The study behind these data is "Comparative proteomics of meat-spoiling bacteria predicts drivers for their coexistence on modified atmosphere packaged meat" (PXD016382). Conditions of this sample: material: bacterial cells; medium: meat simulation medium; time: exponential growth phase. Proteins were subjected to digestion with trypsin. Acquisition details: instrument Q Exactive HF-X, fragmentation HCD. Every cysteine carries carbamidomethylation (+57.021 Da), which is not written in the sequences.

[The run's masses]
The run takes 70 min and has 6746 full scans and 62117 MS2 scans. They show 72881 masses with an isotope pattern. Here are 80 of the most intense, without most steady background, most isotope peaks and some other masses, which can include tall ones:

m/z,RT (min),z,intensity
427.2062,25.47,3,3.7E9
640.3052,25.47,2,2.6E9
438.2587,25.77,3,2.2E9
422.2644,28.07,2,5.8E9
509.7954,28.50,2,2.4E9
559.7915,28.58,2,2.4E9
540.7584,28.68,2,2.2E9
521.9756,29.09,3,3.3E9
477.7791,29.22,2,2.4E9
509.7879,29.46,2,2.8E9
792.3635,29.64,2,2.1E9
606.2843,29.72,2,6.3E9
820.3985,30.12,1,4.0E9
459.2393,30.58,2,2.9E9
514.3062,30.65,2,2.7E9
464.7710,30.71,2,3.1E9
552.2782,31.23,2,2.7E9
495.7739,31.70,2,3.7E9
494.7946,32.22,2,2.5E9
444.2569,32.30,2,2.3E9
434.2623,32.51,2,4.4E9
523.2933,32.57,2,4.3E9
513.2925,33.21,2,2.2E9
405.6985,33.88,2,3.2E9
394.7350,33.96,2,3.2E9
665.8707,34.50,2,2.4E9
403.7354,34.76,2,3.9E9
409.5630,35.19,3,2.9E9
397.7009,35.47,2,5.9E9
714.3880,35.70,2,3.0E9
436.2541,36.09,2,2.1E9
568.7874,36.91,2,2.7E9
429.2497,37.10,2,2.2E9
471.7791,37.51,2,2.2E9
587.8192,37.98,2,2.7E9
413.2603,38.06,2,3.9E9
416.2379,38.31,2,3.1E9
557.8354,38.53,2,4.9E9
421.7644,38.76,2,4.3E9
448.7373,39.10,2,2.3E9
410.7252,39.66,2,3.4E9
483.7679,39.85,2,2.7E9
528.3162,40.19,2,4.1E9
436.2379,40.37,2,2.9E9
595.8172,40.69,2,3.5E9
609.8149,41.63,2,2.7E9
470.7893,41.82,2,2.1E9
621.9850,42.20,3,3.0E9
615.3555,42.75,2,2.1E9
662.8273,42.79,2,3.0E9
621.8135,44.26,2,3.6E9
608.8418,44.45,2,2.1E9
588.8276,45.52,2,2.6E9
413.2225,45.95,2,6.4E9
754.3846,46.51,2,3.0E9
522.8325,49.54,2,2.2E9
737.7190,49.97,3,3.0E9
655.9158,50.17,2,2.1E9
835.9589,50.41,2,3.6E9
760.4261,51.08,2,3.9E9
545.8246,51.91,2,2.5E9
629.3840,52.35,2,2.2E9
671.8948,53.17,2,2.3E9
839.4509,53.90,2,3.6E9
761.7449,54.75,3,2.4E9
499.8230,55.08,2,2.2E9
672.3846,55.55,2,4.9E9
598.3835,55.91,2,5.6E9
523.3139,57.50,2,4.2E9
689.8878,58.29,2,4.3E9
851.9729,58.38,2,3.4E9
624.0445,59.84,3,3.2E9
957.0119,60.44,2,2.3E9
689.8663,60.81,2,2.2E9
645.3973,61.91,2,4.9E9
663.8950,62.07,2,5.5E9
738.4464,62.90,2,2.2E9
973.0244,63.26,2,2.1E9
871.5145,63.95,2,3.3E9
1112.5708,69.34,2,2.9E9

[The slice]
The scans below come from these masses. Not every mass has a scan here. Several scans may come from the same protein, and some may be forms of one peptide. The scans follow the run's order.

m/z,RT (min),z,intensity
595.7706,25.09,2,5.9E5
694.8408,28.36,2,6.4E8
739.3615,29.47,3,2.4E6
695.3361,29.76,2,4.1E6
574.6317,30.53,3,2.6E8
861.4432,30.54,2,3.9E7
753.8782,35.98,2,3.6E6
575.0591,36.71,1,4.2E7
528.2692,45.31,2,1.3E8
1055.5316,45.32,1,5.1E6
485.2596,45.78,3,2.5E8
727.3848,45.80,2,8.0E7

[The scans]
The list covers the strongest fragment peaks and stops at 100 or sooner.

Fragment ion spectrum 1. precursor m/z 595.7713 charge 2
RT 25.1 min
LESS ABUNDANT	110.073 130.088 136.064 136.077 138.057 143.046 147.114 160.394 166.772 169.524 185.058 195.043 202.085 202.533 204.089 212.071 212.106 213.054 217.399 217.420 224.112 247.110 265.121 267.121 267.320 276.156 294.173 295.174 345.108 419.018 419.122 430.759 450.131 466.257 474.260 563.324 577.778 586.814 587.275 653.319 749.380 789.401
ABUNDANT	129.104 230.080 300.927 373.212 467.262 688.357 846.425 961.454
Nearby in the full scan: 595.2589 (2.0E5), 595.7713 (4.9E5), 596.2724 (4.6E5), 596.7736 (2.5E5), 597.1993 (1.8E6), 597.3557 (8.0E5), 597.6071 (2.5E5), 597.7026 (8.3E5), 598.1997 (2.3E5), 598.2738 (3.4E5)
ID: DNDGTDVTPEK, 99%
Peak assignments:
- y1-H2O, 129.10
- y1-NH3, 130.09
- y1, 147.11
- a2, 202.09
- b2-H2O, 212.07
- b2-NH3, 213.05
- b2, 230.08
- y2, 276.16
- b3, 345.11
- y3, 373.21
- y4, 474.26
- y6, 688.36
- y7, 789.40
- y8, 846.43
- y9, 961.45

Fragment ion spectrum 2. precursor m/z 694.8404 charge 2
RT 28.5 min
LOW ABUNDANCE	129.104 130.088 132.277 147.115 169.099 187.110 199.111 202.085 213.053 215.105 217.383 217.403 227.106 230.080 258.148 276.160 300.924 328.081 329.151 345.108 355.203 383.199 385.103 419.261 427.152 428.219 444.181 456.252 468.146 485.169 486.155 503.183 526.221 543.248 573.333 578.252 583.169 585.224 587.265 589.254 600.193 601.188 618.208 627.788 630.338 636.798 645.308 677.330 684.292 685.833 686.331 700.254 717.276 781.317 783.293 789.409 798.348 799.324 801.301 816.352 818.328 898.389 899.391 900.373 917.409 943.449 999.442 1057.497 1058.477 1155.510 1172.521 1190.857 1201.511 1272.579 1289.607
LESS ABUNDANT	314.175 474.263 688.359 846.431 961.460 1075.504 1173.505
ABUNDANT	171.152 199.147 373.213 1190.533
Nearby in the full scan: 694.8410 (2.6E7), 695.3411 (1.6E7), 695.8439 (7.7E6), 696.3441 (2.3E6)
Compared with scan 1, this peptide measures about 198.14 Da heavier. Shared peaks include that scan's y1, y2, y3, y4, y6, y7, y8 and y9. Moved by the same mass: scan 1's b2 to 428.22 (b4 here), b3 to 543.25 (b5 here).
ID: VVDNDGTDVTPEK, 99%
Peak assignments:
- y1-H2O, 129.10
- y1-NH3, 130.09
- y1, 147.12
- a2, 171.15
- int. VD-CO, 187.11
- int. TP, 199.11
- b2, 199.15
- int. DN-CO, 202.09
- int. VD, 215.11
- int. PE, 227.11
- int. DN, 230.08
- y2-H2O, 258.15
- y2, 276.16
- b3, 314.18
- int. VDN, 329.15
- int. DND, 345.11
- y3-H2O, 355.20
- y3, 373.21
- b4, 428.22
- int. VDND, 444.18
- y4-H2O, 456.25
- y4, 474.26
- b5-NH3, 526.22
- b5, 543.25
- y5, 573.33
- y12++, 645.31
- b7-NH3, 684.29
- prec-H2O++, 685.83
- prec-NH3++, 686.33
- y6, 688.36
- y7, 789.41
- b8-NH3, 799.32
- b8, 816.35
- y8, 846.43
- b9-NH3, 898.39
- y9-H2O, 943.45
- y9, 961.46
- b10-NH3, 999.44
- y10-H2O, 1057.50
- y10-NH3, 1058.48
- y10, 1075.50
- y11-H2O, 1172.52
- y11-NH3, 1173.51
- y11, 1190.53
- y12-NH3, 1272.58
- y12, 1289.61

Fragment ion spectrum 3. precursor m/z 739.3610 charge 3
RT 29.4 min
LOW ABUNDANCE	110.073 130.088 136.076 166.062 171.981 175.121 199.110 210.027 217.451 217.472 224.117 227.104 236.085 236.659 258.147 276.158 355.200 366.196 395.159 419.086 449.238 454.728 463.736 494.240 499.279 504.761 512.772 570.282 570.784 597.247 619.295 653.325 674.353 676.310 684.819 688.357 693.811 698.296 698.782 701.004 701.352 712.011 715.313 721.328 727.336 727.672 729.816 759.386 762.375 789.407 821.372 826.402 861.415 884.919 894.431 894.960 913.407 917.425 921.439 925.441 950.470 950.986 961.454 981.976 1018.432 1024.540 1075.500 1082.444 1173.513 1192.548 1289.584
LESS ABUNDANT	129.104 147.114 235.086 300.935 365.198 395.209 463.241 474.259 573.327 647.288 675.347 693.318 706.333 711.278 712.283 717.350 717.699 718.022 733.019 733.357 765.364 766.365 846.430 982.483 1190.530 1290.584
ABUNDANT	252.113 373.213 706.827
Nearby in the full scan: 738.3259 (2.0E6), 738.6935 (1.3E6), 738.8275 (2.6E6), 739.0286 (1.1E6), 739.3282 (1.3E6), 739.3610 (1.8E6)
ID: NHIEGM[+15.9949]KVVDNDGTDVTPEK via the M+2 peak, 99%
Peak assignments:
- imm(H), 110.07
- y1-H2O, 129.10
- y1-NH3, 130.09
- y1, 147.11
- a2, 224.12
- b2-NH3, 235.09
- b2, 252.11
- y2-H2O, 258.15
- y2, 276.16
- y3-H2O, 355.20
- b3, 365.20
- y3, 373.21
- y7++, 395.21
- b8-NH3++, 454.73
- b8++, 463.24
- y4, 474.26
- b4, 494.24
- b9++, 512.77
- b10++, 570.28
- b10++ isotope, 570.78
- y5, 573.33
- b12-NH3++, 676.31
- b12++, 684.82
- y6, 688.36
- b6, 698.30
- prec-NH3+++, 733.02
- prec-NH3+++ isotope, 733.36
- y7, 789.41
- b15++, 821.37
- b7, 826.40
- y8, 846.43
- b17++, 921.44
- y17++, 925.44
- y9, 961.45
- y18++, 981.98
- y18++ isotope, 982.48
- b9, 1024.54
- y10, 1075.50
- y11-NH3, 1173.51
- y11, 1190.53
- y12, 1289.58
- y12 isotope, 1290.58

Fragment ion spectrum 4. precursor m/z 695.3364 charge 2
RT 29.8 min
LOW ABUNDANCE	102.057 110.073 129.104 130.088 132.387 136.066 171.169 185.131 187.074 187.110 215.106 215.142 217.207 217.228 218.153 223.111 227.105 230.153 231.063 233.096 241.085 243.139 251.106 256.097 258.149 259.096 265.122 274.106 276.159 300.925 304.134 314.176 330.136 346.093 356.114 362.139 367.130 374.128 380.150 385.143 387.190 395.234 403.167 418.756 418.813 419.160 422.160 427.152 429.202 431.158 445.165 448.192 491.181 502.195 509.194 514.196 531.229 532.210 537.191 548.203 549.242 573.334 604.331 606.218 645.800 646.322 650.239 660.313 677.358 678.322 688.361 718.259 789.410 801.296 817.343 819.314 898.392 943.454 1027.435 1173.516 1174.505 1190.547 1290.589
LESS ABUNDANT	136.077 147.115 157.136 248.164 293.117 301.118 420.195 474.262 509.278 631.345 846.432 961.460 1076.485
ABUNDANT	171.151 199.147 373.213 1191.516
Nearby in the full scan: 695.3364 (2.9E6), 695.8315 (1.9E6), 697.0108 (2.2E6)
Compared with scan 2, the neutral mass is about 0.99 Da heavier. Recurring here: that scan's y2, y3, y4, y5, y6, y7, y8 and y9. Shifted by that mass, divided by the ion's charge: that scan's b4 to 429.20, y10 to 1076.49, y11 to 1191.52, y12 to 1290.59, y12++ to 645.80.
ID: VVDN[+0.9840]DGTDVTPEK, 99%
Peak assignments:
- imm(E), 102.06
- y1-H2O, 129.10
- y1-NH3, 130.09
- y1, 147.12
- a2, 171.15
- int. VD-CO, 187.11
- b2, 199.15
- int. VD, 215.11
- int. PE, 227.11
- int. DN[+0.9840], 231.06
- int. DGT-H2O, 256.10
- y2-H2O, 258.15
- int. DGT, 274.11
- y2, 276.16
- b3, 314.18
- int. VDN[+0.9840], 330.14
- int. DN[+0.9840]D, 346.09
- y3, 373.21
- b4, 429.20
- int. VDN[+0.9840]D, 445.17
- y4, 474.26
- y5, 573.33
- y12++, 645.80
- y6, 688.36
- y7, 789.41
- y8, 846.43
- b9-H2O, 898.39
- y9-H2O, 943.45
- y9, 961.46
- y10, 1076.49
- y11-H2O, 1173.52
- y11, 1191.52
- y12, 1290.59

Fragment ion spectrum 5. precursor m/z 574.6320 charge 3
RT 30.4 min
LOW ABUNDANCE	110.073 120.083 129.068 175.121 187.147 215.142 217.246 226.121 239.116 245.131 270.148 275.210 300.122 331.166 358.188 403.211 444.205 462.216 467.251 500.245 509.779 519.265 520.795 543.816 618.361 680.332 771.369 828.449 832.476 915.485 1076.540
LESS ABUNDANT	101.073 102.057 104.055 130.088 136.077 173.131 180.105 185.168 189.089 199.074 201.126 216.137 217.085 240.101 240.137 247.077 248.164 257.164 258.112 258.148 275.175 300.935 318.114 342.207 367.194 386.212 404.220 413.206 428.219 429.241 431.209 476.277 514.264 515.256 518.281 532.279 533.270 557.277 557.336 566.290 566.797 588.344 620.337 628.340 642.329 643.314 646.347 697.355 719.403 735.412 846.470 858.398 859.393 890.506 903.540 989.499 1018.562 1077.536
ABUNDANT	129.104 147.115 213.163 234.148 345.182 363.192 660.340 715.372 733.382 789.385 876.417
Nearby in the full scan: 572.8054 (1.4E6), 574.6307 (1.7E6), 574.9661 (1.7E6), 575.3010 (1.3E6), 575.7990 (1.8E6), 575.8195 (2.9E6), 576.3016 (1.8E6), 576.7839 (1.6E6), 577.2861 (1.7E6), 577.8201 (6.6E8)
ID: SKSETLSLSEQQEQK, 99%
Peak assignments:
- imm(Q), 101.07
- imm(E), 102.06
- y1-H2O, 129.10
- y1-NH3, 130.09
- y1, 147.12
- b2, 216.14
- y2-H2O, 257.16
- y2-NH3, 258.15
- y2, 275.18
- int. KSE, 345.18
- b7-H2O++, 358.19
- b7++, 367.19
- y3-H2O, 386.21
- y3, 404.22
- b9++, 467.25
- y4-H2O, 514.26
- b5-H2O, 515.26
- y4, 532.28
- b5, 533.27
- b6-H2O, 628.34
- y5-H2O, 642.33
- y5-NH3, 643.31
- b6, 646.35
- y5, 660.34
- b7-H2O, 715.37
- b7, 733.38
- y6-H2O, 771.37
- y6, 789.39
- b8-H2O, 828.45
- b8, 846.47
- y7-H2O, 858.40
- y7-NH3, 859.39
- y7, 876.42
- b9-H2O, 915.49
- y8, 989.50
- y9, 1076.54
- y9 isotope, 1077.54

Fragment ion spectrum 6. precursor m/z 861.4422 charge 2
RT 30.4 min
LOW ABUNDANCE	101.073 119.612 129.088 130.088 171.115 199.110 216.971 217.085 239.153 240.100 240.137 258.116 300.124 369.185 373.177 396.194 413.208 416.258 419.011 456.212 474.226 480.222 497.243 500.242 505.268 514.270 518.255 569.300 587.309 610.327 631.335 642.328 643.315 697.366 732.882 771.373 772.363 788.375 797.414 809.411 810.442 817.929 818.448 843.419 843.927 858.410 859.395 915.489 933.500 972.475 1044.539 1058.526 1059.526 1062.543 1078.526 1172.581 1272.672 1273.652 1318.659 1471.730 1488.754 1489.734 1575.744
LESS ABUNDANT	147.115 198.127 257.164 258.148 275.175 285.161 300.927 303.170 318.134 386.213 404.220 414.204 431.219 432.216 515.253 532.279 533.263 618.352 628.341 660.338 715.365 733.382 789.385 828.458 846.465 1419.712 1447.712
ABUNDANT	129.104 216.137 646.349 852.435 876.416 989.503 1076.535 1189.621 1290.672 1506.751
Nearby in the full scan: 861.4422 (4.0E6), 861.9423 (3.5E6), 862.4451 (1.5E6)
The same neutral mass as scan 5, in a different charge state and at about the same time. Recurring here: that scan's y2, y3, y4, y5, y6, y7, y8 and y9.
ID: SKSETLSLSEQQEQK, 99%
Peak assignments:
- imm(Q), 101.07
- y1-H2O, 129.10
- y1-NH3, 130.09
- y1, 147.12
- b2-H2O, 198.13
- b2-NH3, 199.11
- b2, 216.14
- int. SE, 217.09
- y2-H2O, 257.16
- y2-NH3, 258.15
- y2, 275.18
- b3-H2O, 285.16
- int. SET-H2O, 300.12
- b3, 303.17
- int. SET, 318.13
- y3, 404.22
- b4-H2O, 414.20
- int. SETL, 431.22
- b4, 432.22
- a5, 505.27
- y4-H2O, 514.27
- b5-H2O, 515.25
- y4, 532.28
- b5, 533.26
- a6, 618.35
- b6-H2O, 628.34
- y5-H2O, 642.33
- y5-NH3, 643.32
- b6, 646.35
- y5, 660.34
- b7-H2O, 715.37
- b7, 733.38
- y6-H2O, 771.37
- y6-NH3, 772.36
- y6, 789.39
- y14-NH3++, 809.41
- y14++, 817.93
- b8-H2O, 828.46
- b8, 846.47
- prec-H2O++, 852.44
- y7-H2O, 858.41
- y7-NH3, 859.40
- y7, 876.42
- b9-H2O, 915.49
- b9, 933.50
- y8-NH3, 972.48
- y8, 989.50
- b10-H2O, 1044.54
- y9-H2O, 1058.53
- y9-H2O isotope, 1059.53
- b10, 1062.54
- y9, 1076.54
- y10, 1189.62
- y11-NH3, 1273.65
- y11, 1290.67
- b12, 1318.66
- y12, 1419.71
- b13, 1447.71
- y13, 1506.75

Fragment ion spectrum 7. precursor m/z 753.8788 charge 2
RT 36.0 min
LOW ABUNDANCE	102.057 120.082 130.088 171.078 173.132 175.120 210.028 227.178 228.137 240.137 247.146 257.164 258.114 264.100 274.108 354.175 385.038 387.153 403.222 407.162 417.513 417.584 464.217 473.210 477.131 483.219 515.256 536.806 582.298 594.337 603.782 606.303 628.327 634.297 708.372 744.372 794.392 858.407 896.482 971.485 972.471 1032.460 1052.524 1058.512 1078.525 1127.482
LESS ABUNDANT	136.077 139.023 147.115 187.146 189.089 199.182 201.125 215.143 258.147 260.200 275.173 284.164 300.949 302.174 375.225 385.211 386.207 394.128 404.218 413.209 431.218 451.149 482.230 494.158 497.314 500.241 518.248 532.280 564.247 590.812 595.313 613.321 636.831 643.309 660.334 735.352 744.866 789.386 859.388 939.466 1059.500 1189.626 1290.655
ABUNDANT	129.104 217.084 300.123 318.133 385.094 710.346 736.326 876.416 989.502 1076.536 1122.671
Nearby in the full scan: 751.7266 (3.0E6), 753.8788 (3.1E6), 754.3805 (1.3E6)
Compared with scan 6, this peptide measures about 215.13 Da lighter. The peaks in common include that scan's y4, y5, y6, y7, y8, y9, y10 and y11. Shifted by that mass: that scan's b4 to 217.08 (b2 here), b5 to 318.13 (b3 here), b6 to 431.22 (b4 here), b7 to 518.25 (b5 here).
ID: SETLSLSEQQEQK, 99%
Peak assignments:
- imm(E), 102.06
- y1-H2O, 129.10
- y1-NH3, 130.09
- y1, 147.12
- int. LS-CO, 173.13
- int. TL-CO, 187.15
- a2, 189.09
- int. LS, 201.13
- int. TL, 215.14
- b2, 217.08
- y2-H2O, 257.16
- int. EQ, 258.11
- y2-NH3, 258.15
- y2, 275.17
- int. TLS-H2O, 284.16
- b3-H2O, 300.12
- int. TLS, 302.17
- b3, 318.13
- y3-H2O, 386.21
- a4, 403.22
- y3, 404.22
- b4-H2O, 413.21
- b4, 431.22
- b5-H2O, 500.24
- y4-NH3, 515.26
- b5, 518.25
- y4, 532.28
- y10++, 595.31
- b6-H2O, 613.32
- y11-H2O++, 636.83
- y5-NH3, 643.31
- y5, 660.33
- prec-H2O++, 744.87
- y6, 789.39
- y7-H2O, 858.41
- y7-NH3, 859.39
- y7, 876.42
- y8-H2O, 971.49
- y8-NH3, 972.47
- y8, 989.50
- y9-H2O, 1058.51
- y9-NH3, 1059.50
- y9, 1076.54
- y10, 1189.63
- y11, 1290.66

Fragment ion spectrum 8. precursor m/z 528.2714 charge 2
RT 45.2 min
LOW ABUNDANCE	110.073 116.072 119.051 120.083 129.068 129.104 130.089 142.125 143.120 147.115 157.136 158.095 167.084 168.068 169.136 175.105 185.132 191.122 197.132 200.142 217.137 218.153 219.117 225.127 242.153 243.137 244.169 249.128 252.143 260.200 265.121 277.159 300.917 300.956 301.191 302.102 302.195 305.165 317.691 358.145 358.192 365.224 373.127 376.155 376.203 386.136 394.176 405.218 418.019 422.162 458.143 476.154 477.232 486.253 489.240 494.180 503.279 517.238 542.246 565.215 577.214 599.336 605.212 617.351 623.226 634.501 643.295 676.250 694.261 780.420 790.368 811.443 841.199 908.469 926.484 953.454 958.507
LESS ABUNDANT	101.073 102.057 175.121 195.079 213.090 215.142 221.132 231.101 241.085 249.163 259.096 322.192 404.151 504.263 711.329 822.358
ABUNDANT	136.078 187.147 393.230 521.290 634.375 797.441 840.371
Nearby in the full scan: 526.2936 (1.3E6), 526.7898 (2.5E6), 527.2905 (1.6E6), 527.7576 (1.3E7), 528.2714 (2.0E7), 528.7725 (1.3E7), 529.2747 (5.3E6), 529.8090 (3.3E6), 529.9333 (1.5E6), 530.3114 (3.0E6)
ID: EEYLQAFR, 99%
Peak assignments:
- imm(Q), 101.07
- a1, 102.06
- imm(F), 120.08
- imm(Y), 136.08
- y1-NH3, 158.10
- y1, 175.12
- int. AF-CO, 191.12
- int. AF, 219.12
- a2, 231.10
- b2-H2O, 241.09
- int. LQ, 242.15
- int. YL-CO, 249.16
- b2, 259.10
- int. YL, 277.16
- y2-NH3, 305.17
- y5++, 317.69
- y2, 322.19
- y3-NH3, 376.20
- y3, 393.23
- b3-H2O, 404.15
- int. YLQ, 405.22
- b3, 422.16
- y4-H2O, 503.28
- y4-NH3, 504.26
- b4-H2O, 517.24
- y4, 521.29
- y5-NH3, 617.35
- y5, 634.38
- y6-NH3, 780.42
- y6, 797.44
- y7-H2O, 908.47
- y7, 926.48

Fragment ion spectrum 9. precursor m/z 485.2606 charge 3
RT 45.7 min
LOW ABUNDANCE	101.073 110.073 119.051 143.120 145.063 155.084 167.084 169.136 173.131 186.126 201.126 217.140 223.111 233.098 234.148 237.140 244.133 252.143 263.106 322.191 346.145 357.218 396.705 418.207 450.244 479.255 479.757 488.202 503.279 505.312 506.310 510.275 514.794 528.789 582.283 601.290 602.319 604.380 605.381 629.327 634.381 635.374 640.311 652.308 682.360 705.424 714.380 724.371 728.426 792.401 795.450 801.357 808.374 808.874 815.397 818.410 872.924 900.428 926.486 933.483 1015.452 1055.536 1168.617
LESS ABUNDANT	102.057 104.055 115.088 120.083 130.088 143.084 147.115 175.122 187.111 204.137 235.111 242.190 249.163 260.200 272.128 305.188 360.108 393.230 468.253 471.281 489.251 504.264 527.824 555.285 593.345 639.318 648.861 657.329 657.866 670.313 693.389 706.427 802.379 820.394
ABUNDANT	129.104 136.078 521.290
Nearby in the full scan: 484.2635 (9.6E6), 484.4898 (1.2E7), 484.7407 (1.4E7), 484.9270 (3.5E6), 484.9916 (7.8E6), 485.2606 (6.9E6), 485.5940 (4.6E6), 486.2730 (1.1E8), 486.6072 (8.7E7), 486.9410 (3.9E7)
Against scan 8, this peptide measures about 398.23 Da heavier. Recurring here: scan 8's y1, y2, y3, y4, y5 and y7. Moved by the same mass: that scan's b2 to 657.33 (b5 here), b3 to 820.39 (b6 here).
ID: ELREEYLQAFR, 99%
Peak assignments:
- imm(Q), 101.07
- a1, 102.06
- imm(F), 120.08
- imm(Y), 136.08
- y1, 175.12
- y2, 322.19
- y3, 393.23
- prec-H2O+++, 479.26
- y4-H2O, 503.28
- y4-NH3, 504.26
- b4-H2O, 510.28
- y4, 521.29
- y5, 634.38
- b5-H2O, 639.32
- b5, 657.33
- a6, 792.40
- b6-H2O, 802.38
- b6, 820.39
- y7, 926.49
- b7, 933.48
- y8, 1055.54

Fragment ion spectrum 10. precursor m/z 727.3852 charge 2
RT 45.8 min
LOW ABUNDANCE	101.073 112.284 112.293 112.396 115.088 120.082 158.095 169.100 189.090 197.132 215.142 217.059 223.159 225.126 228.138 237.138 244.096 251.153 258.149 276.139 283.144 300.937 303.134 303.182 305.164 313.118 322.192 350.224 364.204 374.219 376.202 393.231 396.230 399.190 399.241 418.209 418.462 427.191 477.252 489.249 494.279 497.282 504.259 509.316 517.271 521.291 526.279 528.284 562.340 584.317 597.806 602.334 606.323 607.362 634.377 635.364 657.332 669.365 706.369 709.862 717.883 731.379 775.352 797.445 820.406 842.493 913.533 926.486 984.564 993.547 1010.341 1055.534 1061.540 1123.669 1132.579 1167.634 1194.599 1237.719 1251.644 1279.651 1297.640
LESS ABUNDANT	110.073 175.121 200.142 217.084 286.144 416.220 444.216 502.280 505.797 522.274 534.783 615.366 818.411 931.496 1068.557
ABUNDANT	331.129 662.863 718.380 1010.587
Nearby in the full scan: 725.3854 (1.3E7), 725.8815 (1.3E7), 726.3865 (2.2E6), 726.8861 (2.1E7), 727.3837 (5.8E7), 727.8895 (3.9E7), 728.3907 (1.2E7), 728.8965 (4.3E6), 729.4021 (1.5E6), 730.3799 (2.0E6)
The same neutral mass as scan 9, at another charge and at about the same time. Recurring here: scan 9's b5, y1, y2, y3, y4, y5, y7 and y8.
ID: ELREEYLQAFR, 99%
Peak assignments:
- imm(Q), 101.07
- imm(F), 120.08
- y1-NH3, 158.10
- y1, 175.12
- a2, 215.14
- b2-H2O, 225.13
- y2-NH3, 305.16
- y2, 322.19
- y3-NH3, 376.20
- y3, 393.23
- b3, 399.24
- y4-NH3, 504.26
- y4, 521.29
- b8-H2O++, 522.27
- b4, 528.28
- y9-NH3++, 597.81
- y9++, 606.32
- y5, 634.38
- b5, 657.33
- y10++, 662.86
- prec-H2O++, 718.38
- y6, 797.45
- y7, 926.49
- y8, 1055.53
- b8, 1061.54
- b9, 1132.58
- y9-NH3, 1194.60
- b10, 1279.65
Probably mixed in: SENLPANLIQAQR (2+, m/z 727.40): b2 217.08, y2 303.18, b3 331.13, y3 374.22, b4 444.22, y4 502.28, y5 615.37, y7 842.49, y8 913.53, y9 1010.59, y10 1123.67, y11 1237.72

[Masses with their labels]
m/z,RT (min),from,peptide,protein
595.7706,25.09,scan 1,DNDGTDVTPEK,UPF0291 protein CKN69_07505 (A0A2R7ZZM5)
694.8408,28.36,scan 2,VVDNDGTDVTPEK,UPF0291 protein CKN69_07505 (A0A2R7ZZM5)
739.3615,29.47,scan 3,NHIEGM[+15.9949]KVVDNDGTDVTPEK via the M+2 peak,UPF0291 protein CKN69_07505 (A0A2R7ZZM5)
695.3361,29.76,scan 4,VVDN[+0.9840]DGTDVTPEK,UPF0291 protein CKN69_07505 (A0A2R7ZZM5)
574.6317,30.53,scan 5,SKSETLSLSEQQEQK,UPF0291 protein CKN69_07505 (A0A2R7ZZM5)
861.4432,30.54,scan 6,SKSETLSLSEQQEQK,UPF0291 protein CKN69_07505 (A0A2R7ZZM5)
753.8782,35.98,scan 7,SETLSLSEQQEQK,UPF0291 protein CKN69_07505 (A0A2R7ZZM5)
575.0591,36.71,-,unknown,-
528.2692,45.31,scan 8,EEYLQAFR,UPF0291 protein CKN69_07505 (A0A2R7ZZM5)
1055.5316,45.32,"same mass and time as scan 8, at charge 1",EEYLQAFR,UPF0291 protein CKN69_07505 (A0A2R7ZZM5)
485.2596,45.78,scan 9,ELREEYLQAFR,UPF0291 protein CKN69_07505 (A0A2R7ZZM5)
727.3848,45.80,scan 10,ELREEYLQAFR,UPF0291 protein CKN69_07505 (A0A2R7ZZM5)

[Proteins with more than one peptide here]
- Scans 1, 2, 3, 4, 5, 6, 7, 8, 9 and 10: 7 peptides of UPF0291 protein CKN69_07505 (CKN69_07505, A0A2R7ZZM5). These scans cover residues 17-42 and 47-66 of its 79 residues.